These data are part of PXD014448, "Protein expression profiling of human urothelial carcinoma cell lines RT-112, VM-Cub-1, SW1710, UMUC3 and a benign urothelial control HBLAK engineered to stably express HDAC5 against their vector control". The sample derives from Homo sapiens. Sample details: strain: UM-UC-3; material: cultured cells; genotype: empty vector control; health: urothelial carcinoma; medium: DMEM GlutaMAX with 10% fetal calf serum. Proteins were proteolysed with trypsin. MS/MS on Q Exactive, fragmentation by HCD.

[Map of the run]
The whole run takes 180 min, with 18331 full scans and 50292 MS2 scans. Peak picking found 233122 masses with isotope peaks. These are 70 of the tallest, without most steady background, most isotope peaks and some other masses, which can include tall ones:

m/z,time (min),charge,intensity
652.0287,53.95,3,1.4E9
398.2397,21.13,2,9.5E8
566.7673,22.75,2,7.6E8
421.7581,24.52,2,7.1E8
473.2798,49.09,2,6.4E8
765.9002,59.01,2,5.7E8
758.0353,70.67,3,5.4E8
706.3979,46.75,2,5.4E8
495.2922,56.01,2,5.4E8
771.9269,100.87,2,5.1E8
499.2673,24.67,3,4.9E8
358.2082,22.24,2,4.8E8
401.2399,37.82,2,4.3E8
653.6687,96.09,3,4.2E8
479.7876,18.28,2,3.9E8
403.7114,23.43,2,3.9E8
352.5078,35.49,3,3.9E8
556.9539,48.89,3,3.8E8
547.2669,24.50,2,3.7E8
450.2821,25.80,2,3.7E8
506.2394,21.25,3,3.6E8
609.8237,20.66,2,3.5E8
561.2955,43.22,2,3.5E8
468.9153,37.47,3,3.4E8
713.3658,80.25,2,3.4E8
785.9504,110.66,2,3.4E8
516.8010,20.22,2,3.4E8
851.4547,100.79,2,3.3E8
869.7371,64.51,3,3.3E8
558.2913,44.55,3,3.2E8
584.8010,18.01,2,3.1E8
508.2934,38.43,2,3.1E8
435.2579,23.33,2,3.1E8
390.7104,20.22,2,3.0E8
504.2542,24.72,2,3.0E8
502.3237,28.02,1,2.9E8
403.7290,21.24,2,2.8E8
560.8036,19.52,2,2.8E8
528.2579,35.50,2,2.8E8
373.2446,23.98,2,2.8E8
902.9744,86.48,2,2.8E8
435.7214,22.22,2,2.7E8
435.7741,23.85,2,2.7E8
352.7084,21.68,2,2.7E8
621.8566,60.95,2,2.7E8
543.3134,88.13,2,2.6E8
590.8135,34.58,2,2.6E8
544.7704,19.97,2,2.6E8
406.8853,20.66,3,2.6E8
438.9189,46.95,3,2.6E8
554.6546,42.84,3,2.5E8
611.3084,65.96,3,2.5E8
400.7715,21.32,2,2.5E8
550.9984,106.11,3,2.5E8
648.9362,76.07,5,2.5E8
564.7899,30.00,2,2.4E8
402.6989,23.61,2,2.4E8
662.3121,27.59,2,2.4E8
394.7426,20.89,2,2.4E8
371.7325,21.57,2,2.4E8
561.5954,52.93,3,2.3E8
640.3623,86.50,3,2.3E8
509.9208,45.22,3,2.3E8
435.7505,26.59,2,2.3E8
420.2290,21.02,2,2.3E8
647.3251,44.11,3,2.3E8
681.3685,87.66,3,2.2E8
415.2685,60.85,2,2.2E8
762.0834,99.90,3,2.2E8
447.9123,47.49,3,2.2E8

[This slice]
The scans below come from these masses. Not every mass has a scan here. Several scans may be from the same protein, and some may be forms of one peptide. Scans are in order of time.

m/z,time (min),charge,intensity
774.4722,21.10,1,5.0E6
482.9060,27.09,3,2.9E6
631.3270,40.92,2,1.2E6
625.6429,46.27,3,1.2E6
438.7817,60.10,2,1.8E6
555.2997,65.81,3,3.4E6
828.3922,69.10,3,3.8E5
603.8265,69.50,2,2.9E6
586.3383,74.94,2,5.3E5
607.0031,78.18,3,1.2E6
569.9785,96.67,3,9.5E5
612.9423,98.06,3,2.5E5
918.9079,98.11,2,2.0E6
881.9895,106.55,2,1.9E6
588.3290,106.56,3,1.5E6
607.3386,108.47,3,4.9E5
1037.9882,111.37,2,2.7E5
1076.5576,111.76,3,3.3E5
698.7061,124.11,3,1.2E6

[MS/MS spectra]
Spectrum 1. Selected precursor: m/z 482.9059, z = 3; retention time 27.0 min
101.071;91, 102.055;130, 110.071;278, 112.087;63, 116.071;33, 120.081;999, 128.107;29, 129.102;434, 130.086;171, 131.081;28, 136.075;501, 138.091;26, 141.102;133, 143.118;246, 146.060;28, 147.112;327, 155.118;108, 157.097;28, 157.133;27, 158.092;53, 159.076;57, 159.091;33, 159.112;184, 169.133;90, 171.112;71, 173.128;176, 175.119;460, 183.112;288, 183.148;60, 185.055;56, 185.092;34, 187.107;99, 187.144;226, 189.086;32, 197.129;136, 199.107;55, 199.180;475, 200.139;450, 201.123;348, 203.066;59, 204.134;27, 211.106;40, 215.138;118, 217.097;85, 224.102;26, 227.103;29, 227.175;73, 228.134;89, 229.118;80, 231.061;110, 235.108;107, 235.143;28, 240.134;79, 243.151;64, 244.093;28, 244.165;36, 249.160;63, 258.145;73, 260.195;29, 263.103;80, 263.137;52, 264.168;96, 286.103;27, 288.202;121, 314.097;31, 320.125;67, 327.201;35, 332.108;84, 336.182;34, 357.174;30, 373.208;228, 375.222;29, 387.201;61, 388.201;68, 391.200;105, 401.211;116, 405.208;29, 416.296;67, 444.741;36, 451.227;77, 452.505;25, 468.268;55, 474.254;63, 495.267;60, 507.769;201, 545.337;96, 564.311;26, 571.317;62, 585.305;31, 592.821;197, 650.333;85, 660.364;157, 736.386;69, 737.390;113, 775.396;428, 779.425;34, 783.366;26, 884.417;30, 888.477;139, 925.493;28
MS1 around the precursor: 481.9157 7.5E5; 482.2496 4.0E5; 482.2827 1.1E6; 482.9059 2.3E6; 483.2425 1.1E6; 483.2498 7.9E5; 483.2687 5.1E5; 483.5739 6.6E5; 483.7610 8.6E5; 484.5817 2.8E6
Likeliest peptide: NLDDTIDDEKLR
Certainty: 0.99
Marked peaks:
mz,ion
175.119,y1
288.202,y2
416.296,y3
545.337,y4
660.364,y5
775.396,y6
388.201,y6++
888.477,y7
444.741,y7++
495.267,y8++
228.134,b2
158.092,y1-NH3
264.168,y4-H2O++
211.106,b2-NH3
200.139,a2
314.097,int. DDT-H2O
332.108,int. DDT
102.055,imm E
112.087,imm R-NH3

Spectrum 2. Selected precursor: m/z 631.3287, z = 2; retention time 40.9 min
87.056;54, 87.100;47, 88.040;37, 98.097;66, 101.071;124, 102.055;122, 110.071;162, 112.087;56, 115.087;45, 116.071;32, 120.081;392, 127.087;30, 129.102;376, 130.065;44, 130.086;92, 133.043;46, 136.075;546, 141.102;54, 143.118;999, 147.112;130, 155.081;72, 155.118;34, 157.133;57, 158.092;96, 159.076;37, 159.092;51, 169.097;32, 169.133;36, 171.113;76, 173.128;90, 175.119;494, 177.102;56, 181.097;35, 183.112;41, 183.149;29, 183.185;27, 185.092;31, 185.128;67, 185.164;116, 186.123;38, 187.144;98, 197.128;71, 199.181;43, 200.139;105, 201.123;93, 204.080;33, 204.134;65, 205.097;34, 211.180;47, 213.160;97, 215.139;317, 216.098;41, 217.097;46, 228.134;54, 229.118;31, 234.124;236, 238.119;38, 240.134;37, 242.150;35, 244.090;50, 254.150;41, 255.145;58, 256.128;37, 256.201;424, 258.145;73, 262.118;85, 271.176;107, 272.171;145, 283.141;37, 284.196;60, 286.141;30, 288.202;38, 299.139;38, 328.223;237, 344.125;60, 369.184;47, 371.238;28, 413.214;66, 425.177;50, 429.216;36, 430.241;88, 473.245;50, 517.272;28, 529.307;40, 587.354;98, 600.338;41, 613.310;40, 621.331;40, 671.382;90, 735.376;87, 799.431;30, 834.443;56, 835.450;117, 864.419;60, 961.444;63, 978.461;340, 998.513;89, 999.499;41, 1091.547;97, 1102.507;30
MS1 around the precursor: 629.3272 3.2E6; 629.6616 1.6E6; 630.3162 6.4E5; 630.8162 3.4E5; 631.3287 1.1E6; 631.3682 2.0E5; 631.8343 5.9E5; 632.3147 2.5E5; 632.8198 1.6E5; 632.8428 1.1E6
Likeliest peptide: (cam)-LLNENSYVPR
Certainty: 0.90
Marked peaks:
mz,ion
175.119,y1
272.171,y2
371.238,y3
621.331,y5
735.376,y6
864.419,y7
978.461,y8
1091.547,y9
171.113,b1
284.196,b2
158.092,y1-NH3
255.145,y2-NH3
517.272,y4-NH3
961.444,y8-NH3
143.118,a1
256.201,a2
87.056,imm N
102.055,imm E
112.087,imm R-NH3
136.075,imm Y

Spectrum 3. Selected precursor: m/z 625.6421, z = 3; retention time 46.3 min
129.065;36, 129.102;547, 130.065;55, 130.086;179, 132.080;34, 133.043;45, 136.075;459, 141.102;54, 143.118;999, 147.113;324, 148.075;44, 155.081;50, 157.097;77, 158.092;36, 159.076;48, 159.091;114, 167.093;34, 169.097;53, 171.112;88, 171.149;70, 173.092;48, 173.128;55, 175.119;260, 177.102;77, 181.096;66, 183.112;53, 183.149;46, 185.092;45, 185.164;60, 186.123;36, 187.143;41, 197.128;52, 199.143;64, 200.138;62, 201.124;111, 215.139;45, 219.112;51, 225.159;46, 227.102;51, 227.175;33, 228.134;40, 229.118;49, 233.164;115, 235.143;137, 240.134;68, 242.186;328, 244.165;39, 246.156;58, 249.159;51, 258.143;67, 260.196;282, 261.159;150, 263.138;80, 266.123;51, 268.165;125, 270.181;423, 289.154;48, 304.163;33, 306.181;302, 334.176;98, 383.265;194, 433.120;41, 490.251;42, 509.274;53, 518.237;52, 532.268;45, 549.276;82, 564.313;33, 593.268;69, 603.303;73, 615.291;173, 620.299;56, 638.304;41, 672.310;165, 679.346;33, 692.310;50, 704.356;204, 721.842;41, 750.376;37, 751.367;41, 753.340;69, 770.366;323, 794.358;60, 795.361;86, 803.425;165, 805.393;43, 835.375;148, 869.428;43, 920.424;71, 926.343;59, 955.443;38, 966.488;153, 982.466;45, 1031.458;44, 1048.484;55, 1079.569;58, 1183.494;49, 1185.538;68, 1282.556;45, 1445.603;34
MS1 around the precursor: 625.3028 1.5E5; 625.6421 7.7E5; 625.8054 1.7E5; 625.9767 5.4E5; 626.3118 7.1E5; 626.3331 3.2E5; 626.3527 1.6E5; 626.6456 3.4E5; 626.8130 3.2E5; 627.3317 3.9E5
Likeliest peptide: (cam)-IYVASVHQDLSDDDIK
Certainty: 0.90
Marked peaks:
mz,ion
147.113,y1
260.196,y2
490.251,y4
692.310,y6
805.393,y7
920.424,y8
1048.484,y9
1185.538,y10
593.268,y10++
721.842,y13++
171.112,b1
334.176,b2
129.102,y1-H2O
130.086,y1-NH3
242.186,y2-H2O
1031.458,y9-NH3
143.118,a1
306.181,a2
240.134,int. VAS-H2O
258.143,int. VAS
433.120,int. SDDD
136.075,imm Y

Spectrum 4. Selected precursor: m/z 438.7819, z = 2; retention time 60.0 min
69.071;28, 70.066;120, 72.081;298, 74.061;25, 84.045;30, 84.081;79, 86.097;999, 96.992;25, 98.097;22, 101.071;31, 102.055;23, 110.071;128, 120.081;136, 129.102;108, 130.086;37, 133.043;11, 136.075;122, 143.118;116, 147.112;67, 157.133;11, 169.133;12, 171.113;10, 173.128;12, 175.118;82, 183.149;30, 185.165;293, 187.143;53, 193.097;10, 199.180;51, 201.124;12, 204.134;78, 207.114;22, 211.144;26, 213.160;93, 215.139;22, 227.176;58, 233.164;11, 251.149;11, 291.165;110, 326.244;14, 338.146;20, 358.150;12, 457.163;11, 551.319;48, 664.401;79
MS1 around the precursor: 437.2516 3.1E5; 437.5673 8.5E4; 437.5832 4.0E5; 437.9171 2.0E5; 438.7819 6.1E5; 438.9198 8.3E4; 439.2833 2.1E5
Likeliest peptide: LVLLFSGK
Certainty: 0.99
Marked peaks:
mz,ion
147.112,y1
204.134,y2
291.165,y3
551.319,y5
664.401,y6
213.160,b2
326.244,b3
129.102,y1-H2O
130.086,y1-NH3
185.165,a2
199.180,int. LL-CO
227.176,int. LL
72.081,imm V
84.081,imm K-NH3
86.097,imm L/I
120.081,imm F

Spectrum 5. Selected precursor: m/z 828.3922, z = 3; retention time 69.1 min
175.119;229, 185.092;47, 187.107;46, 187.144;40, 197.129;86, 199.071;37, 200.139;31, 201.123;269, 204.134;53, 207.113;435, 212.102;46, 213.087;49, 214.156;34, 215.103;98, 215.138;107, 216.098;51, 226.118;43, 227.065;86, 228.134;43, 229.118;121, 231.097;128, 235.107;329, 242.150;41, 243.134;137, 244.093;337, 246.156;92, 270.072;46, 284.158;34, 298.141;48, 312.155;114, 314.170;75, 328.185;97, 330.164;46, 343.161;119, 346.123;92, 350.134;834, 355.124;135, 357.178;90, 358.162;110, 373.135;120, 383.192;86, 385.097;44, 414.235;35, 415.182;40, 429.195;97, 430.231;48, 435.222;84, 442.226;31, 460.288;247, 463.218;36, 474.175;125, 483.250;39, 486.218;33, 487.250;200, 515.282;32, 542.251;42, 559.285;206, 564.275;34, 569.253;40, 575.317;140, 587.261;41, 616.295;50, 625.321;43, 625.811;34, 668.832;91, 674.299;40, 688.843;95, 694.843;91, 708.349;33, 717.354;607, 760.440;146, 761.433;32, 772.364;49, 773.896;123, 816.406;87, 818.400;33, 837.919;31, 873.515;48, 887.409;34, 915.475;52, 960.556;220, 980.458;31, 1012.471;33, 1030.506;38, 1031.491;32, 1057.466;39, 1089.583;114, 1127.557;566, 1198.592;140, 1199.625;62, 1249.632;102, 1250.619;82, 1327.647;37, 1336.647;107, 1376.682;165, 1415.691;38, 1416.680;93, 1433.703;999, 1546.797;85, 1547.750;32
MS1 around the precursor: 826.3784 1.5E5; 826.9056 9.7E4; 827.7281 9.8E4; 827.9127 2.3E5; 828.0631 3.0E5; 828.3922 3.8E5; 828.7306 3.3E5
Likeliest peptide: YADLTEDQLPSC(cam)ESLK(cm)DTIAR
Certainty: 0.35
Marked peaks:
mz,ion
175.119,y1
246.156,y2
460.288,y4
575.317,y5
625.811,y10++
235.107,b2
350.134,b3
463.218,b4
1416.680,y12-H2O
887.409,y15-NH3++
207.113,a2
435.222,a4
312.155,int. DLT-H2O
330.164,int. DLT
346.123,int. TED
355.124,int. EDQ-H2O
357.178,int. DQL
373.135,int. EDQ
486.218,int. EDQL

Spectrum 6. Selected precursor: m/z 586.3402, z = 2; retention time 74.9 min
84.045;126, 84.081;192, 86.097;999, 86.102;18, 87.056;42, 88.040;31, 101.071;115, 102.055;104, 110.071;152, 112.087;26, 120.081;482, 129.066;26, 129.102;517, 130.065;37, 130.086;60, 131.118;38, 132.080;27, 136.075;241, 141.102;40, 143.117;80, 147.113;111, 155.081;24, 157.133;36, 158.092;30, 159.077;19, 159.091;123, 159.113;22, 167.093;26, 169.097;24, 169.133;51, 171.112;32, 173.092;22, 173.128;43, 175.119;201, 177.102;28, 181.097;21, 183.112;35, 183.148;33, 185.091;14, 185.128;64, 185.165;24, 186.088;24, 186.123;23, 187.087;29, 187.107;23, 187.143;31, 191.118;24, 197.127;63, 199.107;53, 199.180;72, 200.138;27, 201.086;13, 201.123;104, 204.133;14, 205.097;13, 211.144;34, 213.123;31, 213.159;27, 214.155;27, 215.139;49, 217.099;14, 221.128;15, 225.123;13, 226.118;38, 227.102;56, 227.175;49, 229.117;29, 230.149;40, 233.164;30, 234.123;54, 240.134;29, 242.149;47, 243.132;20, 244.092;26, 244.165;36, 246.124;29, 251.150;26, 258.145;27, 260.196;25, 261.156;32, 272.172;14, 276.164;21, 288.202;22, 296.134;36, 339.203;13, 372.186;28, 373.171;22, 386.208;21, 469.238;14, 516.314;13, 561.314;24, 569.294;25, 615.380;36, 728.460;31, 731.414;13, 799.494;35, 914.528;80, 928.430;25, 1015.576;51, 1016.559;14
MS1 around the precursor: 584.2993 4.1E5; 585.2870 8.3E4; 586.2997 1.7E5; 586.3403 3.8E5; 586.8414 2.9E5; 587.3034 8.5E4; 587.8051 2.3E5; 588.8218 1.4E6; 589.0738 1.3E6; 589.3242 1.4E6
Likeliest peptide: (cam)-VTDAIVLLDR
Certainty: 0.75
Marked peaks:
mz,ion
175.119,y1
516.314,y4
615.380,y5
728.460,y6
799.494,y7
914.528,y8
1015.576,y9
258.145,b2
373.171,b3
158.092,y1-NH3
240.134,b2-H2O
129.102,a1
230.149,a2
86.097,imm L/I
88.040,imm D
112.087,imm R-NH3

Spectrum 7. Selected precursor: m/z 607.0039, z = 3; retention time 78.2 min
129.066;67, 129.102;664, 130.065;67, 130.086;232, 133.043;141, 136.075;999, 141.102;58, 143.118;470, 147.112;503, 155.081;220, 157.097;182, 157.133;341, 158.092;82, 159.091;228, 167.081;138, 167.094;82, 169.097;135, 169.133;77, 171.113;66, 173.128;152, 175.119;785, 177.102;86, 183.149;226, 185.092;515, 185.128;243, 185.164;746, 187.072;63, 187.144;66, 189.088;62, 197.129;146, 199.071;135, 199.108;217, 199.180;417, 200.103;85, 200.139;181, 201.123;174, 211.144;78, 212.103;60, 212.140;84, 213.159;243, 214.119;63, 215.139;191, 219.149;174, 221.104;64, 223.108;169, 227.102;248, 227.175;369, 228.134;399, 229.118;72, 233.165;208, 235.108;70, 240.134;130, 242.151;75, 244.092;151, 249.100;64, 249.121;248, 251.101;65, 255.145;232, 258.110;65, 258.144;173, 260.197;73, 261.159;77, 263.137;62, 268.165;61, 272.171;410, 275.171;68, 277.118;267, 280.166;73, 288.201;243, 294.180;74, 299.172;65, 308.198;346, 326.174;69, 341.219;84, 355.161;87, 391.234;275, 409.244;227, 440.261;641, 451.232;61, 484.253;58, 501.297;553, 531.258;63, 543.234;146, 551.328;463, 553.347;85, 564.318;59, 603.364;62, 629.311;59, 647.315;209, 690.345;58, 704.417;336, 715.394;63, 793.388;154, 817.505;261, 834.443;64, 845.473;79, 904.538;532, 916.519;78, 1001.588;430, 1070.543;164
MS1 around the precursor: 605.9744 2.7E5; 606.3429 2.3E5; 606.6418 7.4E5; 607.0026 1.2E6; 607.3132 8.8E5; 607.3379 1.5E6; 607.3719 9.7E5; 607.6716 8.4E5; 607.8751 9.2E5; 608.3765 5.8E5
Likeliest peptide: (cam)-LGLPPLTPEQQEALQK
Certainty: 0.40
Marked peaks:
mz,ion
147.112,y1
275.171,y2
1070.543,y9
171.113,b1
228.134,b2
341.219,b3
129.102,y1-H2O
130.086,y1-NH3
258.144,y2-NH3
143.118,a1
200.139,a2

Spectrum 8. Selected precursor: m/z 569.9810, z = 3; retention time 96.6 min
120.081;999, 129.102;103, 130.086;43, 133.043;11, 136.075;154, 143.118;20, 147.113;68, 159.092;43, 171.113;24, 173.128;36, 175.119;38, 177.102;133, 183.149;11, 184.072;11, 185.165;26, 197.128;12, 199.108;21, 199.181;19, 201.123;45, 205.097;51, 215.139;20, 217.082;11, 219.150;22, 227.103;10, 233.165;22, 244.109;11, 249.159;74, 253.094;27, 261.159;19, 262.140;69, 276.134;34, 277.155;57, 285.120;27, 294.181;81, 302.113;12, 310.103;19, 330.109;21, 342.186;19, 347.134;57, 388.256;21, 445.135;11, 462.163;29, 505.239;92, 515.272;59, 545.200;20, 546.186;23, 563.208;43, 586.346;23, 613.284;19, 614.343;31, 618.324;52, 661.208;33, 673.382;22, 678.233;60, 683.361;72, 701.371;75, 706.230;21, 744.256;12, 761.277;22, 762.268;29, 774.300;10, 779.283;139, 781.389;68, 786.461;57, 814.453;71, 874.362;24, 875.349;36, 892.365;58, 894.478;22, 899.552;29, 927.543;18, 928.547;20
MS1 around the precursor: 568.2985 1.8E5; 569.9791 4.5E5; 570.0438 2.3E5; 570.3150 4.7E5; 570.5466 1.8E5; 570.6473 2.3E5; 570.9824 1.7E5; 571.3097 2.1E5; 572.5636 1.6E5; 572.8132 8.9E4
Likeliest peptide: (cam)-RPFGVSLLYIGWDK
Certainty: 0.70
Marked peaks:
mz,ion
147.113,y1
262.140,y2
505.239,y4
618.324,y5
781.389,y6
894.478,y7
515.272,b4
614.343,b5
701.371,b6
814.453,b7
927.543,b8
129.102,y1-H2O
130.086,y1-NH3
683.361,b6-H2O
342.186,b6-H2O++
586.346,a5
673.382,a6
786.461,a7
899.552,a8
143.118,int. IG-CO
171.113,int. IG
173.128,int. SL-CO
177.102,int. FG-CO
201.123,int. SL
205.097,int. FG
244.109,int. GW
249.159,int. LY-CO
277.155,int. LY
302.113,int. WD
120.081,imm F
136.075,imm Y
159.092,imm W
928.547,b8 isotope

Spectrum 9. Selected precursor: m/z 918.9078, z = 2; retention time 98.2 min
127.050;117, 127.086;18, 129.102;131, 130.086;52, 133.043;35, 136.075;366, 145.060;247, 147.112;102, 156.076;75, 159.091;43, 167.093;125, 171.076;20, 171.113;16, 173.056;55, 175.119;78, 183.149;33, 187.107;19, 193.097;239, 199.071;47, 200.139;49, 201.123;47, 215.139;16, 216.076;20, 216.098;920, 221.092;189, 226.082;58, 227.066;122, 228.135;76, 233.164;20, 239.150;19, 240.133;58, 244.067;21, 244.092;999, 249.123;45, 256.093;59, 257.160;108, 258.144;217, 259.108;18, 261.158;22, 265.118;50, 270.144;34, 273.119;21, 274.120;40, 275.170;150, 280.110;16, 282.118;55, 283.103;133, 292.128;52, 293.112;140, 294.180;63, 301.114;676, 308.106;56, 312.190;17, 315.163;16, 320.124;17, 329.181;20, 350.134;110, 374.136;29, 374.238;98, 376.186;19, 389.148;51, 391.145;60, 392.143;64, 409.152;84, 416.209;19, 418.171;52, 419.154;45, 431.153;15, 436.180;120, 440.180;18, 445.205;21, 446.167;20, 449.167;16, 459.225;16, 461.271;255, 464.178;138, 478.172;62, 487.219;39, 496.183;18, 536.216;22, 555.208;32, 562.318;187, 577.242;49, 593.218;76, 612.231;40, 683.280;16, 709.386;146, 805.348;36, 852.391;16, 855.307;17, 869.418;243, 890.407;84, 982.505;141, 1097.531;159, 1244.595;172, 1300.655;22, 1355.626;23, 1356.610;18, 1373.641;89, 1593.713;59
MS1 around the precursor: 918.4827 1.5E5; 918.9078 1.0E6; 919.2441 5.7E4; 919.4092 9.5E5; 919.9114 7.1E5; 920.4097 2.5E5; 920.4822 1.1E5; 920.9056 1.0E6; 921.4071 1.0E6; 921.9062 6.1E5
Likeliest peptide: (cam)-DAGYEFDIC(cam)FTSVQK
Certainty: 0.85
Marked peaks:
mz,ion
147.112,y1
275.170,y2
374.238,y3
461.271,y4
562.318,y5
709.386,y6
869.418,y7
982.505,y8
1097.531,y9
1244.595,y10
1373.641,y11
1593.713,y13
173.056,b1
244.092,b2
301.114,b3
464.178,b4
593.218,b5
855.307,b7
129.102,y1-H2O
130.086,y1-NH3
257.160,y2-H2O
258.144,y2-NH3
852.391,y7-NH3
1355.626,y11-H2O
1356.610,y11-NH3
226.082,b2-H2O
283.103,b3-H2O
446.167,b4-H2O
145.060,a1
216.098,a2
273.119,a3
436.180,a4
187.107,int. SV
193.097,int. GY-CO
200.139,int. VQ-CO
221.092,int. GY
228.135,int. VQ
249.123,int. FT
265.118,int. YE-CO
274.120,int. IC(cam)
280.110,int. C(cam)F-CO
292.128,int. AGY
293.112,int. YE
308.106,int. C(cam)F
315.163,int. SVQ
350.134,int. GYE
374.136,int. EFD-H2O
376.186,int. FDI
389.148,int. DIC(cam)
391.145,int. C(cam)FT-H2O
392.143,int. EFD
409.152,int. C(cam)FT
440.180,int. YEF
496.183,int. C(cam)FTS
536.216,int. FDIC(cam)
555.208,int. YEFD
133.043,imm C(cam)
136.075,imm Y

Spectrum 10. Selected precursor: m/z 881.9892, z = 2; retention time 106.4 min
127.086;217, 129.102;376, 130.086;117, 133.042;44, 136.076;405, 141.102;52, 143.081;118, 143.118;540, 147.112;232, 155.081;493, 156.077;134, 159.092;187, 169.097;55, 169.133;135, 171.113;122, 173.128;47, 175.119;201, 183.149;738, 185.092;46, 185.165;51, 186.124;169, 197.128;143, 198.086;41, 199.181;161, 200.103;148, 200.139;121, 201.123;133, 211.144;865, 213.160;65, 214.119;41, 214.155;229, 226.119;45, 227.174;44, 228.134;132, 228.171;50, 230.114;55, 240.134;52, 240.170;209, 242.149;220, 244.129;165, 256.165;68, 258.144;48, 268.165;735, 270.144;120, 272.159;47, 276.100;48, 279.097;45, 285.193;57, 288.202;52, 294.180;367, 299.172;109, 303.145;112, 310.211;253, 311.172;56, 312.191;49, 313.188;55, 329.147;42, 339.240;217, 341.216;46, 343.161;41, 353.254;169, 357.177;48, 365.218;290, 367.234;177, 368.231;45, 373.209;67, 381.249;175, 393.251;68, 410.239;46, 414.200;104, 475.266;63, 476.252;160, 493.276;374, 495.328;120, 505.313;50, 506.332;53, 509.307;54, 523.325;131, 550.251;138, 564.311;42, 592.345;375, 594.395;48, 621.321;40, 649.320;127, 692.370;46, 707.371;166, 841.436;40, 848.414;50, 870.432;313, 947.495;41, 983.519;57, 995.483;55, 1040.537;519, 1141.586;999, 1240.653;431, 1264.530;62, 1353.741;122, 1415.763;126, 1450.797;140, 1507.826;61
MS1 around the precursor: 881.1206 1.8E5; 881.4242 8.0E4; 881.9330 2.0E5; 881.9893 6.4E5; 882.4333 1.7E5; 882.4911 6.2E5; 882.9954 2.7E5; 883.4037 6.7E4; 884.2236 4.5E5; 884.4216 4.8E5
Likeliest peptide: AALGPLVTGLYDVQAFK
Certainty: 0.99
Marked peaks:
mz,ion
147.112,y1
294.180,y2
365.218,y3
493.276,y4
592.345,y5
707.371,y6
870.432,y7
983.519,y8
1040.537,y9
1141.586,y10
1240.653,y11
1353.741,y12
1450.797,y13
1507.826,y14
143.081,b2
256.165,b3
313.188,b4
410.239,b5
523.325,b6
129.102,y1-H2O
130.086,y1-NH3
475.266,y4-H2O
476.252,y4-NH3
505.313,b6-H2O
228.171,a3
285.193,a4
495.328,a6
240.134,int. VTG-H2O
242.149,int. ALG
258.144,int. VTG
268.165,int. LGP
272.159,int. TGL
299.172,int. VQA
310.211,int. PLV
343.161,int. DVQ
367.234,int. GPLV
381.249,int. LGPL
414.200,int. DVQA
136.076,imm Y

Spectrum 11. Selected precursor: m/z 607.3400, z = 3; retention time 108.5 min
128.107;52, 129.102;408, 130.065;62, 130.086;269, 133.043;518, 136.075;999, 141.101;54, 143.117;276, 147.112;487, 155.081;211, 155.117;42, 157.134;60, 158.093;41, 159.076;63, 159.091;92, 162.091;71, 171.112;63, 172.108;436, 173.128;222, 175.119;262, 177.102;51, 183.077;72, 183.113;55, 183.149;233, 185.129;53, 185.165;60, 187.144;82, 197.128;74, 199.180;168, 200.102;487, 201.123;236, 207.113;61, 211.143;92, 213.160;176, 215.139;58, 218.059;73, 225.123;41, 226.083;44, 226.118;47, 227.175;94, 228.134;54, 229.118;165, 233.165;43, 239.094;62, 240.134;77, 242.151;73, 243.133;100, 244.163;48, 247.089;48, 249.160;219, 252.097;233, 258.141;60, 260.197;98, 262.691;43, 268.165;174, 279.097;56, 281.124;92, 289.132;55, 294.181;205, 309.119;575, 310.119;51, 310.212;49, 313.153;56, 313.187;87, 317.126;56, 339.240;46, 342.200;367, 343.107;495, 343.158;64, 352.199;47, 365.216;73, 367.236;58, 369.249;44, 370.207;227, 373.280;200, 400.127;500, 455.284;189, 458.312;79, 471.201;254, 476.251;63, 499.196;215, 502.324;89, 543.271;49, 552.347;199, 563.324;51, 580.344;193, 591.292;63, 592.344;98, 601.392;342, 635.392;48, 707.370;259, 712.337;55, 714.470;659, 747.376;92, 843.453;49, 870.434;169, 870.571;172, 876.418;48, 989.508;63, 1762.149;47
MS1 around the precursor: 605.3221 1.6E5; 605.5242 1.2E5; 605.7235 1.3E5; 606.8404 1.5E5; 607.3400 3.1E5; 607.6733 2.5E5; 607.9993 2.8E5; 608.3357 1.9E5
Relative to scan 10, this peptide measures about 57.03 Da heavier. Recurring here: scan 10's y1, y2, y3, y5, y6 and y7.
Likeliest peptide: (cam)-AALGPLVTGLYDVQAFK
Certainty: 0.75
Marked peaks:
mz,ion
147.112,y1
294.181,y2
365.216,y3
183.113,y3++
592.344,y5
707.370,y6
870.434,y7
200.102,b2
313.187,b3
370.207,b4
580.344,b6
129.102,y1-H2O
130.086,y1-NH3
476.251,y4-NH3
352.199,b4-H2O
172.108,a2
552.347,a6
242.151,int. ALG
268.165,int. LGP
310.212,int. PLV
343.158,int. DVQ
136.075,imm Y

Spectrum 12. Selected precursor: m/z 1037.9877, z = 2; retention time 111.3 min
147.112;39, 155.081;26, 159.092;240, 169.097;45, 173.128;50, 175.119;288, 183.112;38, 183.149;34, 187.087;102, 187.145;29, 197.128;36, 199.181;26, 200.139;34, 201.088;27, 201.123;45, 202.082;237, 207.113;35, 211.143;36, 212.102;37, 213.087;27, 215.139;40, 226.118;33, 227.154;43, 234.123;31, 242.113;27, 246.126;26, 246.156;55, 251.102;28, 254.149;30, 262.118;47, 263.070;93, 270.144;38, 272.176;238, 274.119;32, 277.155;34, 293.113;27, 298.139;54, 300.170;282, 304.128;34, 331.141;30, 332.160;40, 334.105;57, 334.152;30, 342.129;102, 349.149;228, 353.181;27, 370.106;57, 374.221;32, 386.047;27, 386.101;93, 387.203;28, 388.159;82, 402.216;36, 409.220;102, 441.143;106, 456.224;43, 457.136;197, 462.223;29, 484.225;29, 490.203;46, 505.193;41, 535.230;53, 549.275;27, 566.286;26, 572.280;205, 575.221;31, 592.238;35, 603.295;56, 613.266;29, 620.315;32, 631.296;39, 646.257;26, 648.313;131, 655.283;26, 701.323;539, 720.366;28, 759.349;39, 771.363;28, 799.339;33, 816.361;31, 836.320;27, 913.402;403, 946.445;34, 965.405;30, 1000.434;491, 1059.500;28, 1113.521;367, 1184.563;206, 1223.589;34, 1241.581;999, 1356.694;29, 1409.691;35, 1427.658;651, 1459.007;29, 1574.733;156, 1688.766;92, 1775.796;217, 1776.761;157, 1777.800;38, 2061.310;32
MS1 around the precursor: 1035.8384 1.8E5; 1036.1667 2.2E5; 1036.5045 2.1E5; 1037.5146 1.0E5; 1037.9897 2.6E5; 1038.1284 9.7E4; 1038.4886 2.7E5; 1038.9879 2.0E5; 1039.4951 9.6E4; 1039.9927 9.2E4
Likeliest peptide: LWSNFWGALSPDEYYAR
Certainty: 0.99
Marked peaks:
mz,ion
175.119,y1
246.156,y2
409.220,y3
572.280,y4
701.323,y5
816.361,y6
913.402,y7
1000.434,y8
1113.521,y9
1184.563,y10
1241.581,y11
1427.658,y12
1574.733,y13
1688.766,y14
1775.796,y15
300.170,b2
387.203,b3
648.313,b5
484.225,b4-NH3
631.296,b5-NH3
272.176,a2
620.315,a5
173.128,int. LS-CO
183.112,int. LS-H2O
201.123,int. LS
202.082,int. SN
213.087,int. PD
234.123,int. NF-CO
246.126,int. WS-CO
262.118,int. NF
274.119,int. WS
293.113,int. EY
331.141,int. SNF-H2O
334.152,int. FW
342.129,int. PDE
349.149,int. SNF
388.159,int. WSN
505.193,int. PDEY
535.230,int. WSNF
159.092,imm W

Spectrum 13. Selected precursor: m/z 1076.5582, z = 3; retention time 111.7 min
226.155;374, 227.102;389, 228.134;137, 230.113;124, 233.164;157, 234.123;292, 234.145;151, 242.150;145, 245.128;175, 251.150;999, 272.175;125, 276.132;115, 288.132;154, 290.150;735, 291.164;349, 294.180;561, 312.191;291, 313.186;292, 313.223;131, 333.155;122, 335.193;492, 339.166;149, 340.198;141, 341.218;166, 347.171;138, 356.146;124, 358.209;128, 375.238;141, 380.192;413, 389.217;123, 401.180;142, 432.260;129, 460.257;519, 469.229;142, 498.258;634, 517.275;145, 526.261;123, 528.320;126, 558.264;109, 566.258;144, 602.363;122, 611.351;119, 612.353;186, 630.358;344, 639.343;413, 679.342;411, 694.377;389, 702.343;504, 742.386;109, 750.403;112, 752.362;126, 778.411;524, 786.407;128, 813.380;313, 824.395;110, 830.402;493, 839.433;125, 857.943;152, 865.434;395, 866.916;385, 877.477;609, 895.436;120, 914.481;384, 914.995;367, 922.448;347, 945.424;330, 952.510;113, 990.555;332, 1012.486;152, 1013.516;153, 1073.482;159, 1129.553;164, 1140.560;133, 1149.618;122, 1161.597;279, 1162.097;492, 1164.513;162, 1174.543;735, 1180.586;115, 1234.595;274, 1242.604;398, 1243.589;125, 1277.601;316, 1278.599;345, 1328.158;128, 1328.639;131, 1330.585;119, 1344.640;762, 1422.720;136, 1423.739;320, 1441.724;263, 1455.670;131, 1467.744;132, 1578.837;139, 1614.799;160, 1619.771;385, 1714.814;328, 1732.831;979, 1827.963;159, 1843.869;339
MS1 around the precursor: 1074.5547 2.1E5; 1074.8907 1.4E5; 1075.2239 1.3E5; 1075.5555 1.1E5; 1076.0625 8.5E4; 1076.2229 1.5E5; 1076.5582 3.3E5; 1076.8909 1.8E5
Likeliest peptide: AAFIGIGLPEPNKDAIFQGLTQDQGFYTSK as its M+1 isotope
Certainty: 0.98
Marked peaks:
mz,ion
234.145,y2
335.193,y3
498.258,y4
702.343,y6
830.402,y7
945.424,y8
1073.482,y9
1174.543,y10
1344.640,y12
1619.771,y14
1732.831,y15
866.916,y15++
1129.553,y20++
1242.604,y22++
290.150,b3
460.257,b5
630.358,b7
1423.739,b14
813.380,y7-NH3
1455.670,y13-NH3
1714.814,y15-H2O
612.353,b7-H2O
432.260,a5
602.363,a7
228.134,int. GIG
333.155,int. FQG
340.198,int. PNK
341.218,int. IGIG
389.217,int. IFQ
526.261,int. PNKDA
639.343,int. PNKDAI

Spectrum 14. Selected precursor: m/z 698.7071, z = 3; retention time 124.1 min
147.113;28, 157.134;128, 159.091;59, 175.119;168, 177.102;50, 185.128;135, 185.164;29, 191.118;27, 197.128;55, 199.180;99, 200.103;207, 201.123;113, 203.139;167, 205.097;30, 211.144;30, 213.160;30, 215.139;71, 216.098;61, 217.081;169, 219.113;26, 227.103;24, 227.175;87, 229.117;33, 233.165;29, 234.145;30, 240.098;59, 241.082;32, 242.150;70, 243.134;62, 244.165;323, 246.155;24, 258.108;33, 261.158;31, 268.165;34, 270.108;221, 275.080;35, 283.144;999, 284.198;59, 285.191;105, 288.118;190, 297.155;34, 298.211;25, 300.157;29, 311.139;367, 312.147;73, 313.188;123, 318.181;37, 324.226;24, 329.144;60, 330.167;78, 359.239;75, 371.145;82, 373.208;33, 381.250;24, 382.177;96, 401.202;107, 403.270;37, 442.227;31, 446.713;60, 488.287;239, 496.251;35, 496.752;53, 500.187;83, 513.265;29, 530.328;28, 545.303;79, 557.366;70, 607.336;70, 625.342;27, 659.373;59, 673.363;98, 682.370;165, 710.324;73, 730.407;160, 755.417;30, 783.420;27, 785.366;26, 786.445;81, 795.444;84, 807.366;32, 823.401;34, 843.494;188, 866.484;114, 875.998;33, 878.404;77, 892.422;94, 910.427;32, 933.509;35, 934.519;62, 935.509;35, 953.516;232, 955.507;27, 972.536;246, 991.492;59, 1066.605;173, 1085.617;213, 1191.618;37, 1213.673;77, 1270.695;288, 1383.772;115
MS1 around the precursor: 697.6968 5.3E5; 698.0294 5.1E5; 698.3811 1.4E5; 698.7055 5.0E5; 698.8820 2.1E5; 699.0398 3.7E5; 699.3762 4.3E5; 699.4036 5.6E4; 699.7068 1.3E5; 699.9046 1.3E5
Likeliest peptide: YFASEIIGFLSAIGHPFPK
Certainty: 0.99
Marked peaks:
mz,ion
147.113,y1
244.165,y2
488.287,y4
625.342,y5
682.370,y6
795.444,y7
866.484,y8
953.516,y9
1066.605,y10
1213.673,y11
607.336,y11++
1270.695,y12
1383.772,y13
311.139,b2
382.177,b3
935.509,y9-H2O
283.144,a2
242.150,int. AIG
270.108,int. ASE-H2O
284.198,int. IIG
288.118,int. ASE
318.181,int. IGF
330.167,int. SEI
401.202,int. ASEI
Likely also present: NTVLC(cam)NVVEQFLQADLAR, 3+, precursor 697.36. Ions: y1 175.119, b2 216.098, y2 246.155, y3 359.239, y5 545.303, y6 673.363, y7 786.445, y8 933.509

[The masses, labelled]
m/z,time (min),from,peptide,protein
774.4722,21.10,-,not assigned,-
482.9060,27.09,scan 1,NLDDTIDDEKLR,PABPC4 (or a close relative)
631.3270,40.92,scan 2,(cam)-LLNENSYVPR,TFRC
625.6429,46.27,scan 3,(cam)-IYVASVHQDLSDDDIK,PUF60
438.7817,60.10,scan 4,LVLLFSGK,PMVK
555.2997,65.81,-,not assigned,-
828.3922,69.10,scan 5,YADLTEDQLPSC(cam)ESLK(cm)DTIAR (only a guess),"PGAM1, if the peptide is right"
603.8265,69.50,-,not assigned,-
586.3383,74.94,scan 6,(cam)-VTDAIVLLDR (uncertain),"UMPS, if the peptide is right"
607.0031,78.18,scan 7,(cam)-LGLPPLTPEQQEALQK (only a guess),"PUF60, if the peptide is right"
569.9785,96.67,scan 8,(cam)-RPFGVSLLYIGWDK (uncertain),"PSMA4, if the peptide is right"
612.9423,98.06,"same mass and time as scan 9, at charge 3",(cam)-DAGYEFDIC(cam)FTSVQK,PGAM1
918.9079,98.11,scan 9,(cam)-DAGYEFDIC(cam)FTSVQK,PGAM1
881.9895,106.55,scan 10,AALGPLVTGLYDVQAFK,UMPS
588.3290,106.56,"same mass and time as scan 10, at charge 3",AALGPLVTGLYDVQAFK,UMPS
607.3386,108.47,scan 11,(cam)-AALGPLVTGLYDVQAFK (uncertain),"UMPS, if the peptide is right"
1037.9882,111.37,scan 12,LWSNFWGALSPDEYYAR,PLOD3
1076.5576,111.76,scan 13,AAFIGIGLPEPNKDAIFQGLTQDQGFYTSK as its M+1 isotope,DPYD
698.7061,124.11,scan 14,YFASEIIGFLSAIGHPFPK,GLMN